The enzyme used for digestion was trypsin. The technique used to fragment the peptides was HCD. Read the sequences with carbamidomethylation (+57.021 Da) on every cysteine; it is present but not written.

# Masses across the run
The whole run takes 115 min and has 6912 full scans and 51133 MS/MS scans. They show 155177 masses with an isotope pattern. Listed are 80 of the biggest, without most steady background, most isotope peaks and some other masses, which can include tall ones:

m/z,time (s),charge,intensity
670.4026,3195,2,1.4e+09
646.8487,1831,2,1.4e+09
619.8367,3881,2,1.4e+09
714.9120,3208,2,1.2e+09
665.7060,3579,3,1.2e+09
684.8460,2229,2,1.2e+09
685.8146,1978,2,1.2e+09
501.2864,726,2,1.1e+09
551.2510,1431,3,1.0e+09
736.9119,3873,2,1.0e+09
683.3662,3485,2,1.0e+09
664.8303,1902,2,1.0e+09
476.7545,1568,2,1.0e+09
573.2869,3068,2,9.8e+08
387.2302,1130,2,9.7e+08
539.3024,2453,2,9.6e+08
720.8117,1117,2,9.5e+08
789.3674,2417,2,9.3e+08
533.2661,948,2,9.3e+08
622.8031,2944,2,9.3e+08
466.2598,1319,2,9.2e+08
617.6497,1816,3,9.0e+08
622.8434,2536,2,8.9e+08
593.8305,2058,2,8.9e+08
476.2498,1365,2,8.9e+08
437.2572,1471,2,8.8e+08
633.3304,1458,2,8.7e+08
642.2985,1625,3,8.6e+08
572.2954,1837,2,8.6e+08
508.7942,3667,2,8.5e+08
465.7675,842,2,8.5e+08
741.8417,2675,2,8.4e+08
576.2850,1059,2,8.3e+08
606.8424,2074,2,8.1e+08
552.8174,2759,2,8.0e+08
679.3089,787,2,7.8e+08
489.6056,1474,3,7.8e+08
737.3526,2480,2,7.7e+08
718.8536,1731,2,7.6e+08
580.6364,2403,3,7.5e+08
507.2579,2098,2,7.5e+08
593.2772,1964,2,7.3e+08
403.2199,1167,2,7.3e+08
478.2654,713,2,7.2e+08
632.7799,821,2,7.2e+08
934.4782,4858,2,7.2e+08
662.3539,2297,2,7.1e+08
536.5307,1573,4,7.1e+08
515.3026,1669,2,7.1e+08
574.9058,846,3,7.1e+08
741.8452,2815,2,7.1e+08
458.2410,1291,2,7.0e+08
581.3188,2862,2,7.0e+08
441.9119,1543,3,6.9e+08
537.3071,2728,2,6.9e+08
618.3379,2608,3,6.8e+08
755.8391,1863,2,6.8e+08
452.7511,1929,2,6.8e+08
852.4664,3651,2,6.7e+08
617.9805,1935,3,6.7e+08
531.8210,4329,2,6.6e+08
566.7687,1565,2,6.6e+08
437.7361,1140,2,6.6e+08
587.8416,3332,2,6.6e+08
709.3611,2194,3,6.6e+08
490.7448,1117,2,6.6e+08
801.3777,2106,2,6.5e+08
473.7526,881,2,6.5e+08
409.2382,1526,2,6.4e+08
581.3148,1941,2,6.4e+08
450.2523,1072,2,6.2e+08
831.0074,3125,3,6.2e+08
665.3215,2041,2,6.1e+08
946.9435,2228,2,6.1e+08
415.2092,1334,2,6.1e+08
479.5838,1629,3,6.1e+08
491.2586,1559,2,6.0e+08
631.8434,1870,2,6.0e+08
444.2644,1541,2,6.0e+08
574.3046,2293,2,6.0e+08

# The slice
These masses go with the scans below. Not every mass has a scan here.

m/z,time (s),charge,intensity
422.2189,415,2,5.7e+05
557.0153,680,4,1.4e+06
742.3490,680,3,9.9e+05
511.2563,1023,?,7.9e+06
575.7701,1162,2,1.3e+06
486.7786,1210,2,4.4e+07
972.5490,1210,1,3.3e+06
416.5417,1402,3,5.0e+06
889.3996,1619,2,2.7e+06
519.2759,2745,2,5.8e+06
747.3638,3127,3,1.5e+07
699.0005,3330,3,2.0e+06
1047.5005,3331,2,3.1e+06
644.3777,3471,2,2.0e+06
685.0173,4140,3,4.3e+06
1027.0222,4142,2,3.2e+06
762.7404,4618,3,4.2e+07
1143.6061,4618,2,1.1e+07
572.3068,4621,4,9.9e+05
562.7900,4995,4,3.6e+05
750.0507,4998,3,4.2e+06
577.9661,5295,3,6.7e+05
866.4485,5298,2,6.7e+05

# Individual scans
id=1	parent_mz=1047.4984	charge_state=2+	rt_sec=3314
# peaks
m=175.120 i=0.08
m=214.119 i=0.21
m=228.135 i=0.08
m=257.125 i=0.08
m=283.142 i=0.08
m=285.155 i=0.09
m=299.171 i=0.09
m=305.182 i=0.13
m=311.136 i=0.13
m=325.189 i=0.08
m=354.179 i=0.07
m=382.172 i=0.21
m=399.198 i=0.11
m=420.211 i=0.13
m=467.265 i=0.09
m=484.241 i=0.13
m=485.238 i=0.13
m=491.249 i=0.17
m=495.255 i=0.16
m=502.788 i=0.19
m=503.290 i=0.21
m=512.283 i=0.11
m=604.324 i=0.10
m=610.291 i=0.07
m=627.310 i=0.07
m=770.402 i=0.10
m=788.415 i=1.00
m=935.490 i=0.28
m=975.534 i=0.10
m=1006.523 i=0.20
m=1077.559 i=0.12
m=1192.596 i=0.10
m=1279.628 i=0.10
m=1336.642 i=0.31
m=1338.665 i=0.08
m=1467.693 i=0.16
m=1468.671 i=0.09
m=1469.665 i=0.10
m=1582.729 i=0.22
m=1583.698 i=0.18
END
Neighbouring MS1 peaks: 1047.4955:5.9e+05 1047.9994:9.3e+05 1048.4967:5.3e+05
Proposed sequence: AAAANLDMGSDAAFPSLADASK
Estimated probability: 0.99
Ion assignments:
214.119  b(3)
228.135  internal NL
257.125  internal AAN
285.155  b(4)
299.171  internal ANL
305.182  y(3)
382.172  b(5)-NH3
399.198  b(5)
420.211  y(4)
484.241  internal PSLAD
491.249  y(5)
495.255  b(6)-NH3
512.283  b(6)
604.324  y(6)
610.291  b(7)-NH3
627.310  b(7)
770.402  y(8)-H2O
788.415  y(8)
935.490  y(9)
1006.523  y(10)
1077.559  y(11)
1192.596  y(12)
1279.628  y(13)
1336.642  y(14)
1467.693  y(15)
1582.729  y(16)

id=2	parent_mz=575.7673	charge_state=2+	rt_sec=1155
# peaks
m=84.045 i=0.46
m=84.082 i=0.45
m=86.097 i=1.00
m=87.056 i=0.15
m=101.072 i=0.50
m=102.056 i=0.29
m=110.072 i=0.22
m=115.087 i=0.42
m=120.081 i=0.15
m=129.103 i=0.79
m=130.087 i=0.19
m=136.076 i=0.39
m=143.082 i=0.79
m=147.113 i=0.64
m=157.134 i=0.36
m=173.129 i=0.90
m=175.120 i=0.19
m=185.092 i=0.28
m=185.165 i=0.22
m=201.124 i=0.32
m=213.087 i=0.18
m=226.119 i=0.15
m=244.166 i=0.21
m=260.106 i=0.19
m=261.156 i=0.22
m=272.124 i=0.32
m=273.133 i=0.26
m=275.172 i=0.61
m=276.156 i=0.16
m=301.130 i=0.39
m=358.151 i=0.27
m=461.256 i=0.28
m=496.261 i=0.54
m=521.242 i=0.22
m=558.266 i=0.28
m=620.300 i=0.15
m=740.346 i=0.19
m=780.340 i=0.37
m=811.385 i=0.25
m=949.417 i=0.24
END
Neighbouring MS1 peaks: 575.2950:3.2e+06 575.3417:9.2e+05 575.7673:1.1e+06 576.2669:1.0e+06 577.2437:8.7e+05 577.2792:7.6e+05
Proposed sequence: AAEVCVMENK
Estimated probability: 0.99
Ion assignments:
84.045  imm E-H2O
84.082  imm K-NH3
87.056  imm N
102.056  imm E
115.087  a(2)
129.103  y(1)-H2O
130.087  y(1)-NH3
143.082  b(2)
147.113  y(1)
261.156  y(2)
272.124  b(3)
521.242  y(4)
780.340  y(6)

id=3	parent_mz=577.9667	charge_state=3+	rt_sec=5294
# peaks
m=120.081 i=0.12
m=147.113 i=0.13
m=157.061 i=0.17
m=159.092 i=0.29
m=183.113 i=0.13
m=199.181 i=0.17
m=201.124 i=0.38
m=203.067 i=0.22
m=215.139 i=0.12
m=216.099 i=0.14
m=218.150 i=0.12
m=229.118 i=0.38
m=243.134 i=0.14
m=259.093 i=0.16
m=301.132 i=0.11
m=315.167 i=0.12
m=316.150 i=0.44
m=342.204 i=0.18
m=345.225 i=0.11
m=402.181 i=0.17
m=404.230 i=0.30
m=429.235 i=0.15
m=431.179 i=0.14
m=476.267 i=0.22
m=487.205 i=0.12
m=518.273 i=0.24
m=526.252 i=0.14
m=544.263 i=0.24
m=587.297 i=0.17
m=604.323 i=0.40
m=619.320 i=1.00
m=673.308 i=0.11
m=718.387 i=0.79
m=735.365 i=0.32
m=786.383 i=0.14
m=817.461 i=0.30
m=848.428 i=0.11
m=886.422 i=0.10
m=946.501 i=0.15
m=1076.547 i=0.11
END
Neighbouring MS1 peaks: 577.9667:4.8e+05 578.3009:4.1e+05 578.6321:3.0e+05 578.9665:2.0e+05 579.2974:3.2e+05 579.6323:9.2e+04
Proposed sequence: SDLIDLEEVVTNWAK
Estimated probability: 0.99
Ion assignments:
147.113  y(1)
159.092  imm W
201.124  y(2)-NH3
203.067  b(2)
215.139  internal LE-CO
216.099  internal TN
218.150  y(2)
229.118  internal DL
243.134  internal LE
259.093  internal EE
301.132  internal NW
315.167  internal VTN
316.150  b(3)
342.204  internal DLI
402.181  internal TNW
404.230  y(3)
429.235  b(4)
487.205  internal DLEE
518.273  y(4)
526.252  b(5)-H2O
544.263  b(5)
619.320  y(5)
718.387  y(6)
786.383  b(7)
817.461  y(7)
946.501  y(8)

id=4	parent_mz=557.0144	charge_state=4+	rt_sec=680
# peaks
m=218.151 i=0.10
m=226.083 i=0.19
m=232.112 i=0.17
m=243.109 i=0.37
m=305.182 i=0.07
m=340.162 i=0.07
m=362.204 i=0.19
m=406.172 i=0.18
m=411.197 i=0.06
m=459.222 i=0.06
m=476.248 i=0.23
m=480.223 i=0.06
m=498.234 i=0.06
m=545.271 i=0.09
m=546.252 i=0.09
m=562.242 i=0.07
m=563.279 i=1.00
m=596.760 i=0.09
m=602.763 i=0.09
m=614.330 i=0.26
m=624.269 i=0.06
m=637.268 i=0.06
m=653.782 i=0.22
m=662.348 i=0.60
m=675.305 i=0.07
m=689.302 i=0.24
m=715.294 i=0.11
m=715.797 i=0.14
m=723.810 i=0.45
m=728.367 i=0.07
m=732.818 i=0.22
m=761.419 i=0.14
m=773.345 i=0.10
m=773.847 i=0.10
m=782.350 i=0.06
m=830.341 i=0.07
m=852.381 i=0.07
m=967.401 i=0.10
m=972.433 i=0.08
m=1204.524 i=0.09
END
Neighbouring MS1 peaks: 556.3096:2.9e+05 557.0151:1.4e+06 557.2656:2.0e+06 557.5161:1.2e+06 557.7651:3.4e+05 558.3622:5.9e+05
Proposed sequence: NQYASEHHPQNASVVSNGSAK
Estimated probability: 0.99
Ion assignments:
218.151  y(2)
226.083  b(2)-NH3
243.109  b(2)
305.182  y(3)
340.162  internal PQN
362.204  y(4)
406.172  b(3)
411.197  internal PQNA
459.222  y(5)-NH3
476.248  y(5)
498.234  internal PQNAS
545.271  y(6)-H2O
546.252  y(6)-NH3
563.279  y(6)
596.760  b(10)^2
653.782  b(11)^2
662.348  y(7)
689.302  b(12)^2
723.810  b(13)-H2O^2
732.818  b(13)^2
761.419  y(8)
773.345  b(14)-H2O^2
773.847  b(14)-H2O^2 M+1
782.350  b(14)^2
830.341  b(7)
967.401  b(8)

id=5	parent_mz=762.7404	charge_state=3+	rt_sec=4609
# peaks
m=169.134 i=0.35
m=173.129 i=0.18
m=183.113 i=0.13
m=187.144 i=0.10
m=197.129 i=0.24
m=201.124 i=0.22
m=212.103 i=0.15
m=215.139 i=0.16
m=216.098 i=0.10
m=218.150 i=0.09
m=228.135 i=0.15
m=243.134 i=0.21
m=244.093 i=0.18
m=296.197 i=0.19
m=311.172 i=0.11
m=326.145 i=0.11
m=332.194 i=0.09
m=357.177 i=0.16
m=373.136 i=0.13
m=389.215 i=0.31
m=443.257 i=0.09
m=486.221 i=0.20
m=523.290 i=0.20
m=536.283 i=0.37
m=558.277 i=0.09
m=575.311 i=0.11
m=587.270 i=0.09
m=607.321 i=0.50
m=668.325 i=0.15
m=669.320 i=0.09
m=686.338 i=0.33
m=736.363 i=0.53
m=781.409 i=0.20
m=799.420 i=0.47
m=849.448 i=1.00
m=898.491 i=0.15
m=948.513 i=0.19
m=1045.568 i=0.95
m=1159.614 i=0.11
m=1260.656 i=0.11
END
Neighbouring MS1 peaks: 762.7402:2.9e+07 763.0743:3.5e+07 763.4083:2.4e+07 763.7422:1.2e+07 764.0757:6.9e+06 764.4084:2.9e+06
Proposed sequence: VTLEDQIVQTNPVLEAFGNAK
Estimated probability: 0.99
Ion assignments:
169.134  internal PV-CO
173.129  a(2)
183.113  b(2)-H2O
187.144  internal TL-CO
197.129  internal PV
201.124  b(2)
212.103  internal NP
215.139  internal TL
216.098  internal TN
218.150  y(2)
228.135  internal VQ
243.134  internal LE
244.093  internal DQ
296.197  b(3)-H2O
311.172  internal NPV
332.194  y(3)
357.177  internal DQI
373.136  internal EDQ
389.215  y(4)
486.221  internal LEDQ
523.290  y(10)^2
536.283  y(5)
558.277  b(5)
607.321  y(6)
668.325  b(6)-H2O
686.338  b(6)
736.363  y(7)
781.409  b(7)-H2O
799.420  b(7)
849.448  y(8)
898.491  b(8)
948.513  y(9)
1045.568  y(10)
1159.614  y(11)
1260.656  y(12)

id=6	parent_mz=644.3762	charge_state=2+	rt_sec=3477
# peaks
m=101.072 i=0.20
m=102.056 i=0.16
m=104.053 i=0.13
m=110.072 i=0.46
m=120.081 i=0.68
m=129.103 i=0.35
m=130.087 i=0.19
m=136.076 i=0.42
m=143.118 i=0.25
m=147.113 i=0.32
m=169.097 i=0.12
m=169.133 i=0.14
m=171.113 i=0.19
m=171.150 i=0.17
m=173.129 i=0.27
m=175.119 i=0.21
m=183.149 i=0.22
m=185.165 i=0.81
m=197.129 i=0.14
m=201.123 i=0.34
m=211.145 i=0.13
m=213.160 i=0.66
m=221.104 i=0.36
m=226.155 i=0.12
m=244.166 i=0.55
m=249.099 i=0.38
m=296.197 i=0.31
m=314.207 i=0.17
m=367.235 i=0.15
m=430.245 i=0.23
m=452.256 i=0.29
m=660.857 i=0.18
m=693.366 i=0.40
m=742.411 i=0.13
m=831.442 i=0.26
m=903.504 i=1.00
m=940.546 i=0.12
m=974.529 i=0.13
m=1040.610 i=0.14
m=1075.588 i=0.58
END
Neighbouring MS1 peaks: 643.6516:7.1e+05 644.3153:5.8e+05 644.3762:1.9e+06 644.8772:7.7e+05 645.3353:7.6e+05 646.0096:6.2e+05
Proposed sequence: IVTAPLGLFSNR
Estimated probability: 0.90
Ion assignments:
120.081  imm F
143.118  internal LG-CO
169.097  internal AP
171.113  internal LG
173.129  internal VT-CO
175.119  y(1)
183.149  internal PL-CO
185.165  a(2)
201.123  internal VT
211.145  internal PL
213.160  b(2)
296.197  b(3)-H2O
314.207  b(3)
367.235  b(4)-H2O
452.256  y(8)^2
693.366  y(6)
903.504  y(8)
1075.588  y(10)

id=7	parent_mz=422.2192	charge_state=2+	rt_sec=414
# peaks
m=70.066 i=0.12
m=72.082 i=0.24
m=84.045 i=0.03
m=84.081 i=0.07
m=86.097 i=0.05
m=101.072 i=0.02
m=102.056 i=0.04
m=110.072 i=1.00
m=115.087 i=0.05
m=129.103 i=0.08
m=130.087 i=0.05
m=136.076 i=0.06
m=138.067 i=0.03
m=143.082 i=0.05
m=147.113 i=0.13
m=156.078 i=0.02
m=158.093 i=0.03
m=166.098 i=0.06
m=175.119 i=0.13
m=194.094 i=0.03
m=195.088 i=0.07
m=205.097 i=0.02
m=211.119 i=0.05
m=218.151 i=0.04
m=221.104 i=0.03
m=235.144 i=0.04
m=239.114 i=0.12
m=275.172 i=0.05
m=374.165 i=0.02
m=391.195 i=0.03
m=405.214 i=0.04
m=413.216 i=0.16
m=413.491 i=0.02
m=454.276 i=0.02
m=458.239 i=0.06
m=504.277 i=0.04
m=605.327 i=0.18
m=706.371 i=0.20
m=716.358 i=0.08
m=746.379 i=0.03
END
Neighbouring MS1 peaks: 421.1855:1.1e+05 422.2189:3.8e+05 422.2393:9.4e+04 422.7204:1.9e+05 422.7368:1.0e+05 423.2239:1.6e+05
Proposed sequence: HTTLSER
Estimated probability: 0.99
Ion assignments:
84.045  imm E-H2O
86.097  imm L/I
102.056  imm E
110.072  imm H
158.093  y(1)-NH3
175.119  y(1)
211.119  a(2)
221.104  b(2)-H2O
239.114  b(2)
374.165  y(3)-NH3
391.195  y(3)
413.216  prec-H2O^2
504.277  y(4)
605.327  y(5)
706.371  y(6)

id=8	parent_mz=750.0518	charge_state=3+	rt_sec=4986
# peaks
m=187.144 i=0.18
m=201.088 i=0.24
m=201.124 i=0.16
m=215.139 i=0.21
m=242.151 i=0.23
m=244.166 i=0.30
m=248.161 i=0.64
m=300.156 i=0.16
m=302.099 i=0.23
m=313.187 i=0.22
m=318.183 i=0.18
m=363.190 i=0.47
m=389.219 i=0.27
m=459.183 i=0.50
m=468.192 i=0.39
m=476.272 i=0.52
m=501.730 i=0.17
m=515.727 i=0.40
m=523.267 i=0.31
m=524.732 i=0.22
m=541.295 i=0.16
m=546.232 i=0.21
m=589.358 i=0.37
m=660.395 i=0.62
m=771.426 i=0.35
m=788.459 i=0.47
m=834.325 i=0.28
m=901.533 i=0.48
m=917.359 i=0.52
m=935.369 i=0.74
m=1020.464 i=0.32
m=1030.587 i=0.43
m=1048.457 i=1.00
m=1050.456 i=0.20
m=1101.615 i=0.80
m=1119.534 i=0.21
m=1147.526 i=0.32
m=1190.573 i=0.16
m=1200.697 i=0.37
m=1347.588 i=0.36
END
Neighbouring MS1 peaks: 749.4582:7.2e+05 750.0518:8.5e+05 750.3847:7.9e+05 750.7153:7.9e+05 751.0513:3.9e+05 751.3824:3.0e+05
Proposed sequence: MREECQTLVAELQALLDTK
Estimated probability: 0.99
Ion assignments:
187.144  internal TL-CO
201.088  internal AE
215.139  internal TL
242.151  internal LQ
248.161  y(2)
300.156  internal VAE
313.187  internal LQA
363.190  y(3)
459.183  b(7)-H2O^2
468.192  b(7)^2
476.272  y(4)
515.727  b(8)-H2O^2
524.732  b(8)^2
546.232  b(4)
589.358  y(5)
660.395  y(6)
771.426  y(7)-NH3
788.459  y(7)
834.325  b(6)
901.533  y(8)
917.359  b(7)-H2O
935.369  b(7)
1020.464  a(8)
1030.587  y(9)
1048.457  b(8)
1101.615  y(10)
1119.534  a(9)
1147.526  b(9)
1200.697  y(11)
1347.588  b(11)

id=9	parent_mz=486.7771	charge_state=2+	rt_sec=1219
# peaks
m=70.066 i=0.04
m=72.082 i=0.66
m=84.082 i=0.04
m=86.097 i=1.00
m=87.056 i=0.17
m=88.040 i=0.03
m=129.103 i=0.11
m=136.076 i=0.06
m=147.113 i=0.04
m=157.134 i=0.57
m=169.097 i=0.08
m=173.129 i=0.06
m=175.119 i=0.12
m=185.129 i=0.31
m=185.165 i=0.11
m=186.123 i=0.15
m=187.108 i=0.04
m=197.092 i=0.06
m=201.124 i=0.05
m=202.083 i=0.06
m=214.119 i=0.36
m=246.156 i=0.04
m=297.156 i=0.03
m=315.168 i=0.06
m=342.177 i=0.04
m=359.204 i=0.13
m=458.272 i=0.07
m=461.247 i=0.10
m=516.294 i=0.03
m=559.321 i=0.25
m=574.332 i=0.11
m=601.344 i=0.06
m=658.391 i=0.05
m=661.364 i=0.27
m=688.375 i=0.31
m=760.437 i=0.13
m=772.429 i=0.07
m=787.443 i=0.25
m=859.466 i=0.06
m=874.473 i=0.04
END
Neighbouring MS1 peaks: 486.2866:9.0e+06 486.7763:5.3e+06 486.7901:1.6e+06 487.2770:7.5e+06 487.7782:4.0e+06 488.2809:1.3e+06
Proposed sequence: LSNVTVPSR
Estimated probability: 0.99
Ion assignments:
70.066  imm P
72.082  imm V
86.097  imm L/I
87.056  imm N
173.129  a(2)
175.119  y(1)
186.123  internal NV-CO
201.124  b(2)
202.083  internal SN
214.119  internal NV
297.156  b(3)-H2O
315.168  b(3)
342.177  y(3)-NH3
359.204  y(3)
458.272  y(4)
559.321  y(5)
658.391  y(6)
772.429  y(7)
859.466  y(8)

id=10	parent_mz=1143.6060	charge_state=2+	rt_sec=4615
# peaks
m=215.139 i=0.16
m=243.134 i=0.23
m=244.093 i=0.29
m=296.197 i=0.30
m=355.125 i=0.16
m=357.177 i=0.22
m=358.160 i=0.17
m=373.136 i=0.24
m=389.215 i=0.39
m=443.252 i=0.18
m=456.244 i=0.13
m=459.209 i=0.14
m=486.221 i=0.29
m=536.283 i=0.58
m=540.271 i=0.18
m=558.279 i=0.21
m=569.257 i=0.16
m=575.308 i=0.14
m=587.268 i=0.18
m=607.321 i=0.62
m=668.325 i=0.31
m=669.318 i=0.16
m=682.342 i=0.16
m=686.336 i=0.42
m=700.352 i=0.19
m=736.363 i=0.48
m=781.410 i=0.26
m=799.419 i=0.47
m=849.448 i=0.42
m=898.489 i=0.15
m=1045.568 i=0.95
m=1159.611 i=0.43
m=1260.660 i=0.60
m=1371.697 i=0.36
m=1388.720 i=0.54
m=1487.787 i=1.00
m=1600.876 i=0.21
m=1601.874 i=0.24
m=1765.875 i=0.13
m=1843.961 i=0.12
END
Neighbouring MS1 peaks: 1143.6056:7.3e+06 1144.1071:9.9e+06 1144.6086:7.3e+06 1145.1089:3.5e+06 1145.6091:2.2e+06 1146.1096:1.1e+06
The same neutral mass as scan 5, in a different charge state and at about the same time. Recurring here: that scan's y(4), y(5), y(6), y(7), y(8), y(10), y(11) and y(12).
Proposed sequence: VTLEDQIVQTNPVLEAFGNAK
Estimated probability: 0.99
Ion assignments:
215.139  internal TL
243.134  internal LE
244.093  internal DQ
296.197  b(3)-H2O
355.125  internal EDQ-H2O
357.177  internal DQI
358.160  internal LED
373.136  internal EDQ
389.215  y(4)
443.252  b(4)
456.244  internal DQIV
459.209  internal TLED
486.221  internal LEDQ
536.283  y(5)
540.271  b(5)-H2O
558.279  b(5)
607.321  y(6)
668.325  b(6)-H2O
686.336  b(6)
736.363  y(7)
781.410  b(7)-H2O
799.419  b(7)
849.448  y(8)
898.489  b(8)
1045.568  y(10)
1159.611  y(11)
1260.660  y(12)
1371.697  y(13)-NH3
1388.720  y(13)
1487.787  y(14)
1600.876  y(15)
1601.874  y(15) M+1
1843.961  y(17)

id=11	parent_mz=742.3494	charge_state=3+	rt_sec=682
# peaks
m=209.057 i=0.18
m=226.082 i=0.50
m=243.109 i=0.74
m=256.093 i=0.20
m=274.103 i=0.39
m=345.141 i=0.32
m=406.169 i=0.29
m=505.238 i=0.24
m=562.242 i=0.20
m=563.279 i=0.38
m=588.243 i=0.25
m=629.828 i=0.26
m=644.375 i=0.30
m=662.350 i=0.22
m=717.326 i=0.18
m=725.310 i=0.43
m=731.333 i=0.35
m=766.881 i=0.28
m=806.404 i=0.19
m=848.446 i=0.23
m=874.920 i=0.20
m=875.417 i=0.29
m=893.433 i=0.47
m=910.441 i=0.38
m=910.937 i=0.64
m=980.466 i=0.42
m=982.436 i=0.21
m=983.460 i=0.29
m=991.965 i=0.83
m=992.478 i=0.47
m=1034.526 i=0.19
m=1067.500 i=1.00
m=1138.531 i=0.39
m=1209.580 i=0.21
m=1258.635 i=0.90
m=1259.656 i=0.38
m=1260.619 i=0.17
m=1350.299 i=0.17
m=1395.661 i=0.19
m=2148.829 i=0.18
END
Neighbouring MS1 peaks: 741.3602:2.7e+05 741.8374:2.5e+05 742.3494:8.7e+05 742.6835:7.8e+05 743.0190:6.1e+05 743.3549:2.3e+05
Same neutral mass as scan 4, at another charge and at about the same time. The peaks in common include that scan's b(2), b(3), y(6) and y(7).
Proposed sequence: NQYASEHHPQNASVVSNGSAK
Estimated probability: 0.90
Ion assignments:
226.082  b(2)-NH3
243.109  b(2)
406.169  b(3)
563.279  y(6)
588.243  b(10)-NH3^2
629.828  y(13)^2
662.350  y(7)
766.881  y(15)^2
848.446  y(9)
874.920  y(17)^2
875.417  b(16)^2
910.441  y(18)^2
910.937  y(18)^2 M+1
983.460  y(19)-NH3^2
991.965  y(19)^2
1258.635  y(13)

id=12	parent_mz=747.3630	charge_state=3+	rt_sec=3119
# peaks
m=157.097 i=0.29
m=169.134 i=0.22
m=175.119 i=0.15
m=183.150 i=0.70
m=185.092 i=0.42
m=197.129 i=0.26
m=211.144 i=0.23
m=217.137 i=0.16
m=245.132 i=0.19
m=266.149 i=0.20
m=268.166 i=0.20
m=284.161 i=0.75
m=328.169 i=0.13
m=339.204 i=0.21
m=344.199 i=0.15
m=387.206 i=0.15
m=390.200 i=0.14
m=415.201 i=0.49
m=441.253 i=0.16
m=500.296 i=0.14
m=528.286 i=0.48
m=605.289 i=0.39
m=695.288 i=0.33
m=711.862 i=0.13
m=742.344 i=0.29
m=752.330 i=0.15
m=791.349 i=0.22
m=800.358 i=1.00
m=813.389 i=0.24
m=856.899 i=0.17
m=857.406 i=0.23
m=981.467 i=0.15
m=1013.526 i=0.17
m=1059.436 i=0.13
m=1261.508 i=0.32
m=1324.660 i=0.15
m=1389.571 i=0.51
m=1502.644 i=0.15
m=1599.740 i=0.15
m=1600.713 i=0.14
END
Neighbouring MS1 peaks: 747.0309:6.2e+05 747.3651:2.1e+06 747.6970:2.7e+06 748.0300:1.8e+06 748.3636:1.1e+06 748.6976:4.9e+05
Proposed sequence: SPVMLLPIGASDDMAHSQNEK
Estimated probability: 0.99
Ion assignments:
157.097  a(2)
169.134  internal PV-CO
183.150  internal LP-CO
185.092  b(2)
197.129  internal PV
211.144  internal LP
217.137  internal ML-CO
245.132  internal ML
266.149  b(3)-H2O
268.166  internal PIG
284.161  b(3)
328.169  internal PVM
339.204  internal PIGA
344.199  internal VML
387.206  a(4)
390.200  y(3)
415.201  b(4)
441.253  internal PVML
528.286  b(5)
605.289  y(5)
695.288  y(13)^2
742.344  y(6)
791.349  y(15)-H2O^2
800.358  y(15)^2
813.389  y(7)
856.899  y(16)^2
857.406  y(16)^2 M+1
1261.508  y(11)
1389.571  y(13)
1502.644  y(14)

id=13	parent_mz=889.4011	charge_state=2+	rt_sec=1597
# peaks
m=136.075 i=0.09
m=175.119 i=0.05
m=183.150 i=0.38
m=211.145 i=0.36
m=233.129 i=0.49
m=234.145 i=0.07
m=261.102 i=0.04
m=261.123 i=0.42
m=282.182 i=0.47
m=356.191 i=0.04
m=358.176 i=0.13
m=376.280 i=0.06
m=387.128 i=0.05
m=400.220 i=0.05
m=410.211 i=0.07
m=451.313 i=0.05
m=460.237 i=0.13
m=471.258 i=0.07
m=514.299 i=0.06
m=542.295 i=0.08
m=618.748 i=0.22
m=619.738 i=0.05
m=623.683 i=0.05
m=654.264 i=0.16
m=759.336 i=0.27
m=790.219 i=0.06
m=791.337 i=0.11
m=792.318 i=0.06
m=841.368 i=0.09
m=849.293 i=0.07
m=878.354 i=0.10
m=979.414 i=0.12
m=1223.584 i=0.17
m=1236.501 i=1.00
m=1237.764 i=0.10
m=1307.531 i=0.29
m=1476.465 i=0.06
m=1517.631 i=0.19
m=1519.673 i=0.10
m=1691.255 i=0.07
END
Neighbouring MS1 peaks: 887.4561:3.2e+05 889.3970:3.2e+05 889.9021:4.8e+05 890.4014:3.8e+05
Proposed sequence: PYPIAPCTSGNCPESK
Estimated probability: 0.99
Ion assignments:
136.075  imm Y
183.150  internal PI-CO
211.145  internal PI
233.129  a(2)
234.145  y(2)
261.123  b(2)
282.182  internal PIA
358.176  b(3)
460.237  y(4)
471.258  b(4)
514.299  a(5)
542.295  b(5)
618.748  y(11)^2
654.264  y(12)^2
759.336  y(14)^2
791.337  y(7)
878.354  y(8)
979.414  y(9)
1236.501  y(11)
1307.531  y(12)

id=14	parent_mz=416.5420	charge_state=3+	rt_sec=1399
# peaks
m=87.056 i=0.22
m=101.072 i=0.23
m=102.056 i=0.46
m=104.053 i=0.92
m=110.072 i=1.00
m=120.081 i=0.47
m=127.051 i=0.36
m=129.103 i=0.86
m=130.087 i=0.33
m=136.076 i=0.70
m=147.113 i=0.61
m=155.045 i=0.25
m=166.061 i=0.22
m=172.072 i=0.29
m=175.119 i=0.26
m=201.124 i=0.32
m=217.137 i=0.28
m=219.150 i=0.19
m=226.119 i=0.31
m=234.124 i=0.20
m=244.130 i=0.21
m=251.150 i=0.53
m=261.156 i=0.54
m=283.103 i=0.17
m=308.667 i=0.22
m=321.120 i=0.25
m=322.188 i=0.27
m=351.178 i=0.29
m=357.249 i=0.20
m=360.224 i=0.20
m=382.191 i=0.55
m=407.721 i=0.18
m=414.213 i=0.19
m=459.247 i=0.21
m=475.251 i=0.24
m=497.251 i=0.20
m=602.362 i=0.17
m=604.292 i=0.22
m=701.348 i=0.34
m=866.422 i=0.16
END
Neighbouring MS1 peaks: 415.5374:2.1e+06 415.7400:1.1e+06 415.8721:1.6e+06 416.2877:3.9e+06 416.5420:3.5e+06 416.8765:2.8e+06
Proposed sequence: MLHYVEDVNK
Estimated probability: 0.99
Ion assignments:
87.056  imm N
102.056  imm E
104.053  imm M
110.072  imm H
129.103  y(1)-H2O
130.087  y(1)-NH3
136.076  imm Y
147.113  y(1)
217.137  a(2)
244.130  y(2)-NH3
251.150  internal LH
261.156  y(2)
360.224  y(3)
382.191  b(3)
414.213  internal LHY
475.251  y(4)
604.292  y(5)
866.422  y(7)

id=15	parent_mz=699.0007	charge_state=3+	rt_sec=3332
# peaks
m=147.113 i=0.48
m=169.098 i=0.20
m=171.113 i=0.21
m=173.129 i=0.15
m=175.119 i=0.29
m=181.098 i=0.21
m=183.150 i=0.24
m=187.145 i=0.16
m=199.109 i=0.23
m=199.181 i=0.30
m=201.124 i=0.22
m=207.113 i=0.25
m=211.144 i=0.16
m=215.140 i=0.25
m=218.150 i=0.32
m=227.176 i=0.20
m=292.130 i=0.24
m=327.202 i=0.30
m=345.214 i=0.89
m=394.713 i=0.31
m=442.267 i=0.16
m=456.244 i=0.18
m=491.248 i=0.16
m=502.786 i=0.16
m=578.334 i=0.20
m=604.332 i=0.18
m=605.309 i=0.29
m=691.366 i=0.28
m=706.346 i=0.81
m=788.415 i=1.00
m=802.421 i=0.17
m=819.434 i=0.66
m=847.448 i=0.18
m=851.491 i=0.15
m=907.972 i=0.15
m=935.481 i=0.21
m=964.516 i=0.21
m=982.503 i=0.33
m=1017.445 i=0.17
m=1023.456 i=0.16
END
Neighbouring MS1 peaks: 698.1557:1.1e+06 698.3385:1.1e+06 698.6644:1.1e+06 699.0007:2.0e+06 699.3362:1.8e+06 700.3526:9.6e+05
Proposed sequence: AAAANLDMGSDAAFPSLADASK isolated at M+1
Estimated probability: 0.90
Ion assignments:
147.113  y(1)
394.713  y(8)^2
491.248  y(5)
604.332  y(6)
691.366  y(7)
788.415  y(8)
935.481  y(9)
1017.445  b(11)

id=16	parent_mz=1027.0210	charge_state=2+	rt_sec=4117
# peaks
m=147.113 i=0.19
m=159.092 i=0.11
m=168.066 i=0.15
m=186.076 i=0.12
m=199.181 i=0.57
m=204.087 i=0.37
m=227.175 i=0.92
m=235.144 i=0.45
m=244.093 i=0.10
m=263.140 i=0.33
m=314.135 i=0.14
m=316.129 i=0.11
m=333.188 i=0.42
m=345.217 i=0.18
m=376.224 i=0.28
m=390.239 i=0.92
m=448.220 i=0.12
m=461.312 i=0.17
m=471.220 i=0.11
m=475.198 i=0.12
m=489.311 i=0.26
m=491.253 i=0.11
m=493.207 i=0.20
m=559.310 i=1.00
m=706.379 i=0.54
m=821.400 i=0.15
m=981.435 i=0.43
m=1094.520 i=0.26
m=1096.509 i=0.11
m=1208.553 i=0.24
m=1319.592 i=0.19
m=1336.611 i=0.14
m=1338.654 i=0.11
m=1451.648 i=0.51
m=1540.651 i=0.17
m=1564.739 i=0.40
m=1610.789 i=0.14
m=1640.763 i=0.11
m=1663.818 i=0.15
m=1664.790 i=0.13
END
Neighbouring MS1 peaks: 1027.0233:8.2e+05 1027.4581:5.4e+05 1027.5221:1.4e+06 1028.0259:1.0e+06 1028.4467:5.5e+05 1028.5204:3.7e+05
Proposed sequence: LIYVLDQNLCDFPESVK
Estimated probability: 0.99
Ion assignments:
147.113  y(1)
199.181  a(2)
227.175  b(2)
235.144  internal YV-CO
244.093  internal DQ
263.140  internal YV
314.135  internal PES
376.224  internal IYV
390.239  b(3)
461.312  a(4)
471.220  internal LDQN
489.311  b(4)
491.253  internal YVLD
559.310  y(5)
706.379  y(6)
821.400  y(7)
981.435  y(8)
1094.520  y(9)
1208.553  y(10)
1319.592  y(11)-NH3
1336.611  y(11)
1451.648  y(12)
1564.739  y(13)
1663.818  y(14)

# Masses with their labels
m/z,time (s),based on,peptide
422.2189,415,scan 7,HTTLSER
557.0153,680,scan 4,NQYASEHHPQNASVVSNGSAK
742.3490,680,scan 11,NQYASEHHPQNASVVSNGSAK
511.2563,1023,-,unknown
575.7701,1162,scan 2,AAEVCVMENK
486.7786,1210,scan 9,LSNVTVPSR
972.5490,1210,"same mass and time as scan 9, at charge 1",LSNVTVPSR
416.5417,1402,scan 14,MLHYVEDVNK
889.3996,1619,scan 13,PYPIAPCTSGNCPESK
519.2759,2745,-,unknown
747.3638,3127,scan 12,SPVMLLPIGASDDMAHSQNEK
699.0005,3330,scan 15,AAAANLDMGSDAAFPSLADASK isolated at M+1
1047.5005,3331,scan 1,AAAANLDMGSDAAFPSLADASK
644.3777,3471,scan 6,IVTAPLGLFSNR
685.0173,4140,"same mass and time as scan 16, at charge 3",LIYVLDQNLCDFPESVK
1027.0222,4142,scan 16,LIYVLDQNLCDFPESVK
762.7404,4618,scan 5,VTLEDQIVQTNPVLEAFGNAK
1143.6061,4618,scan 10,VTLEDQIVQTNPVLEAFGNAK
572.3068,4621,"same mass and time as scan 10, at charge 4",VTLEDQIVQTNPVLEAFGNAK
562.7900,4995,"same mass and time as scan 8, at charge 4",MREECQTLVAELQALLDTK
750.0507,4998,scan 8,MREECQTLVAELQALLDTK
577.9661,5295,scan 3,SDLIDLEEVVTNWAK
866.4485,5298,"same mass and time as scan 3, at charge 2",SDLIDLEEVVTNWAK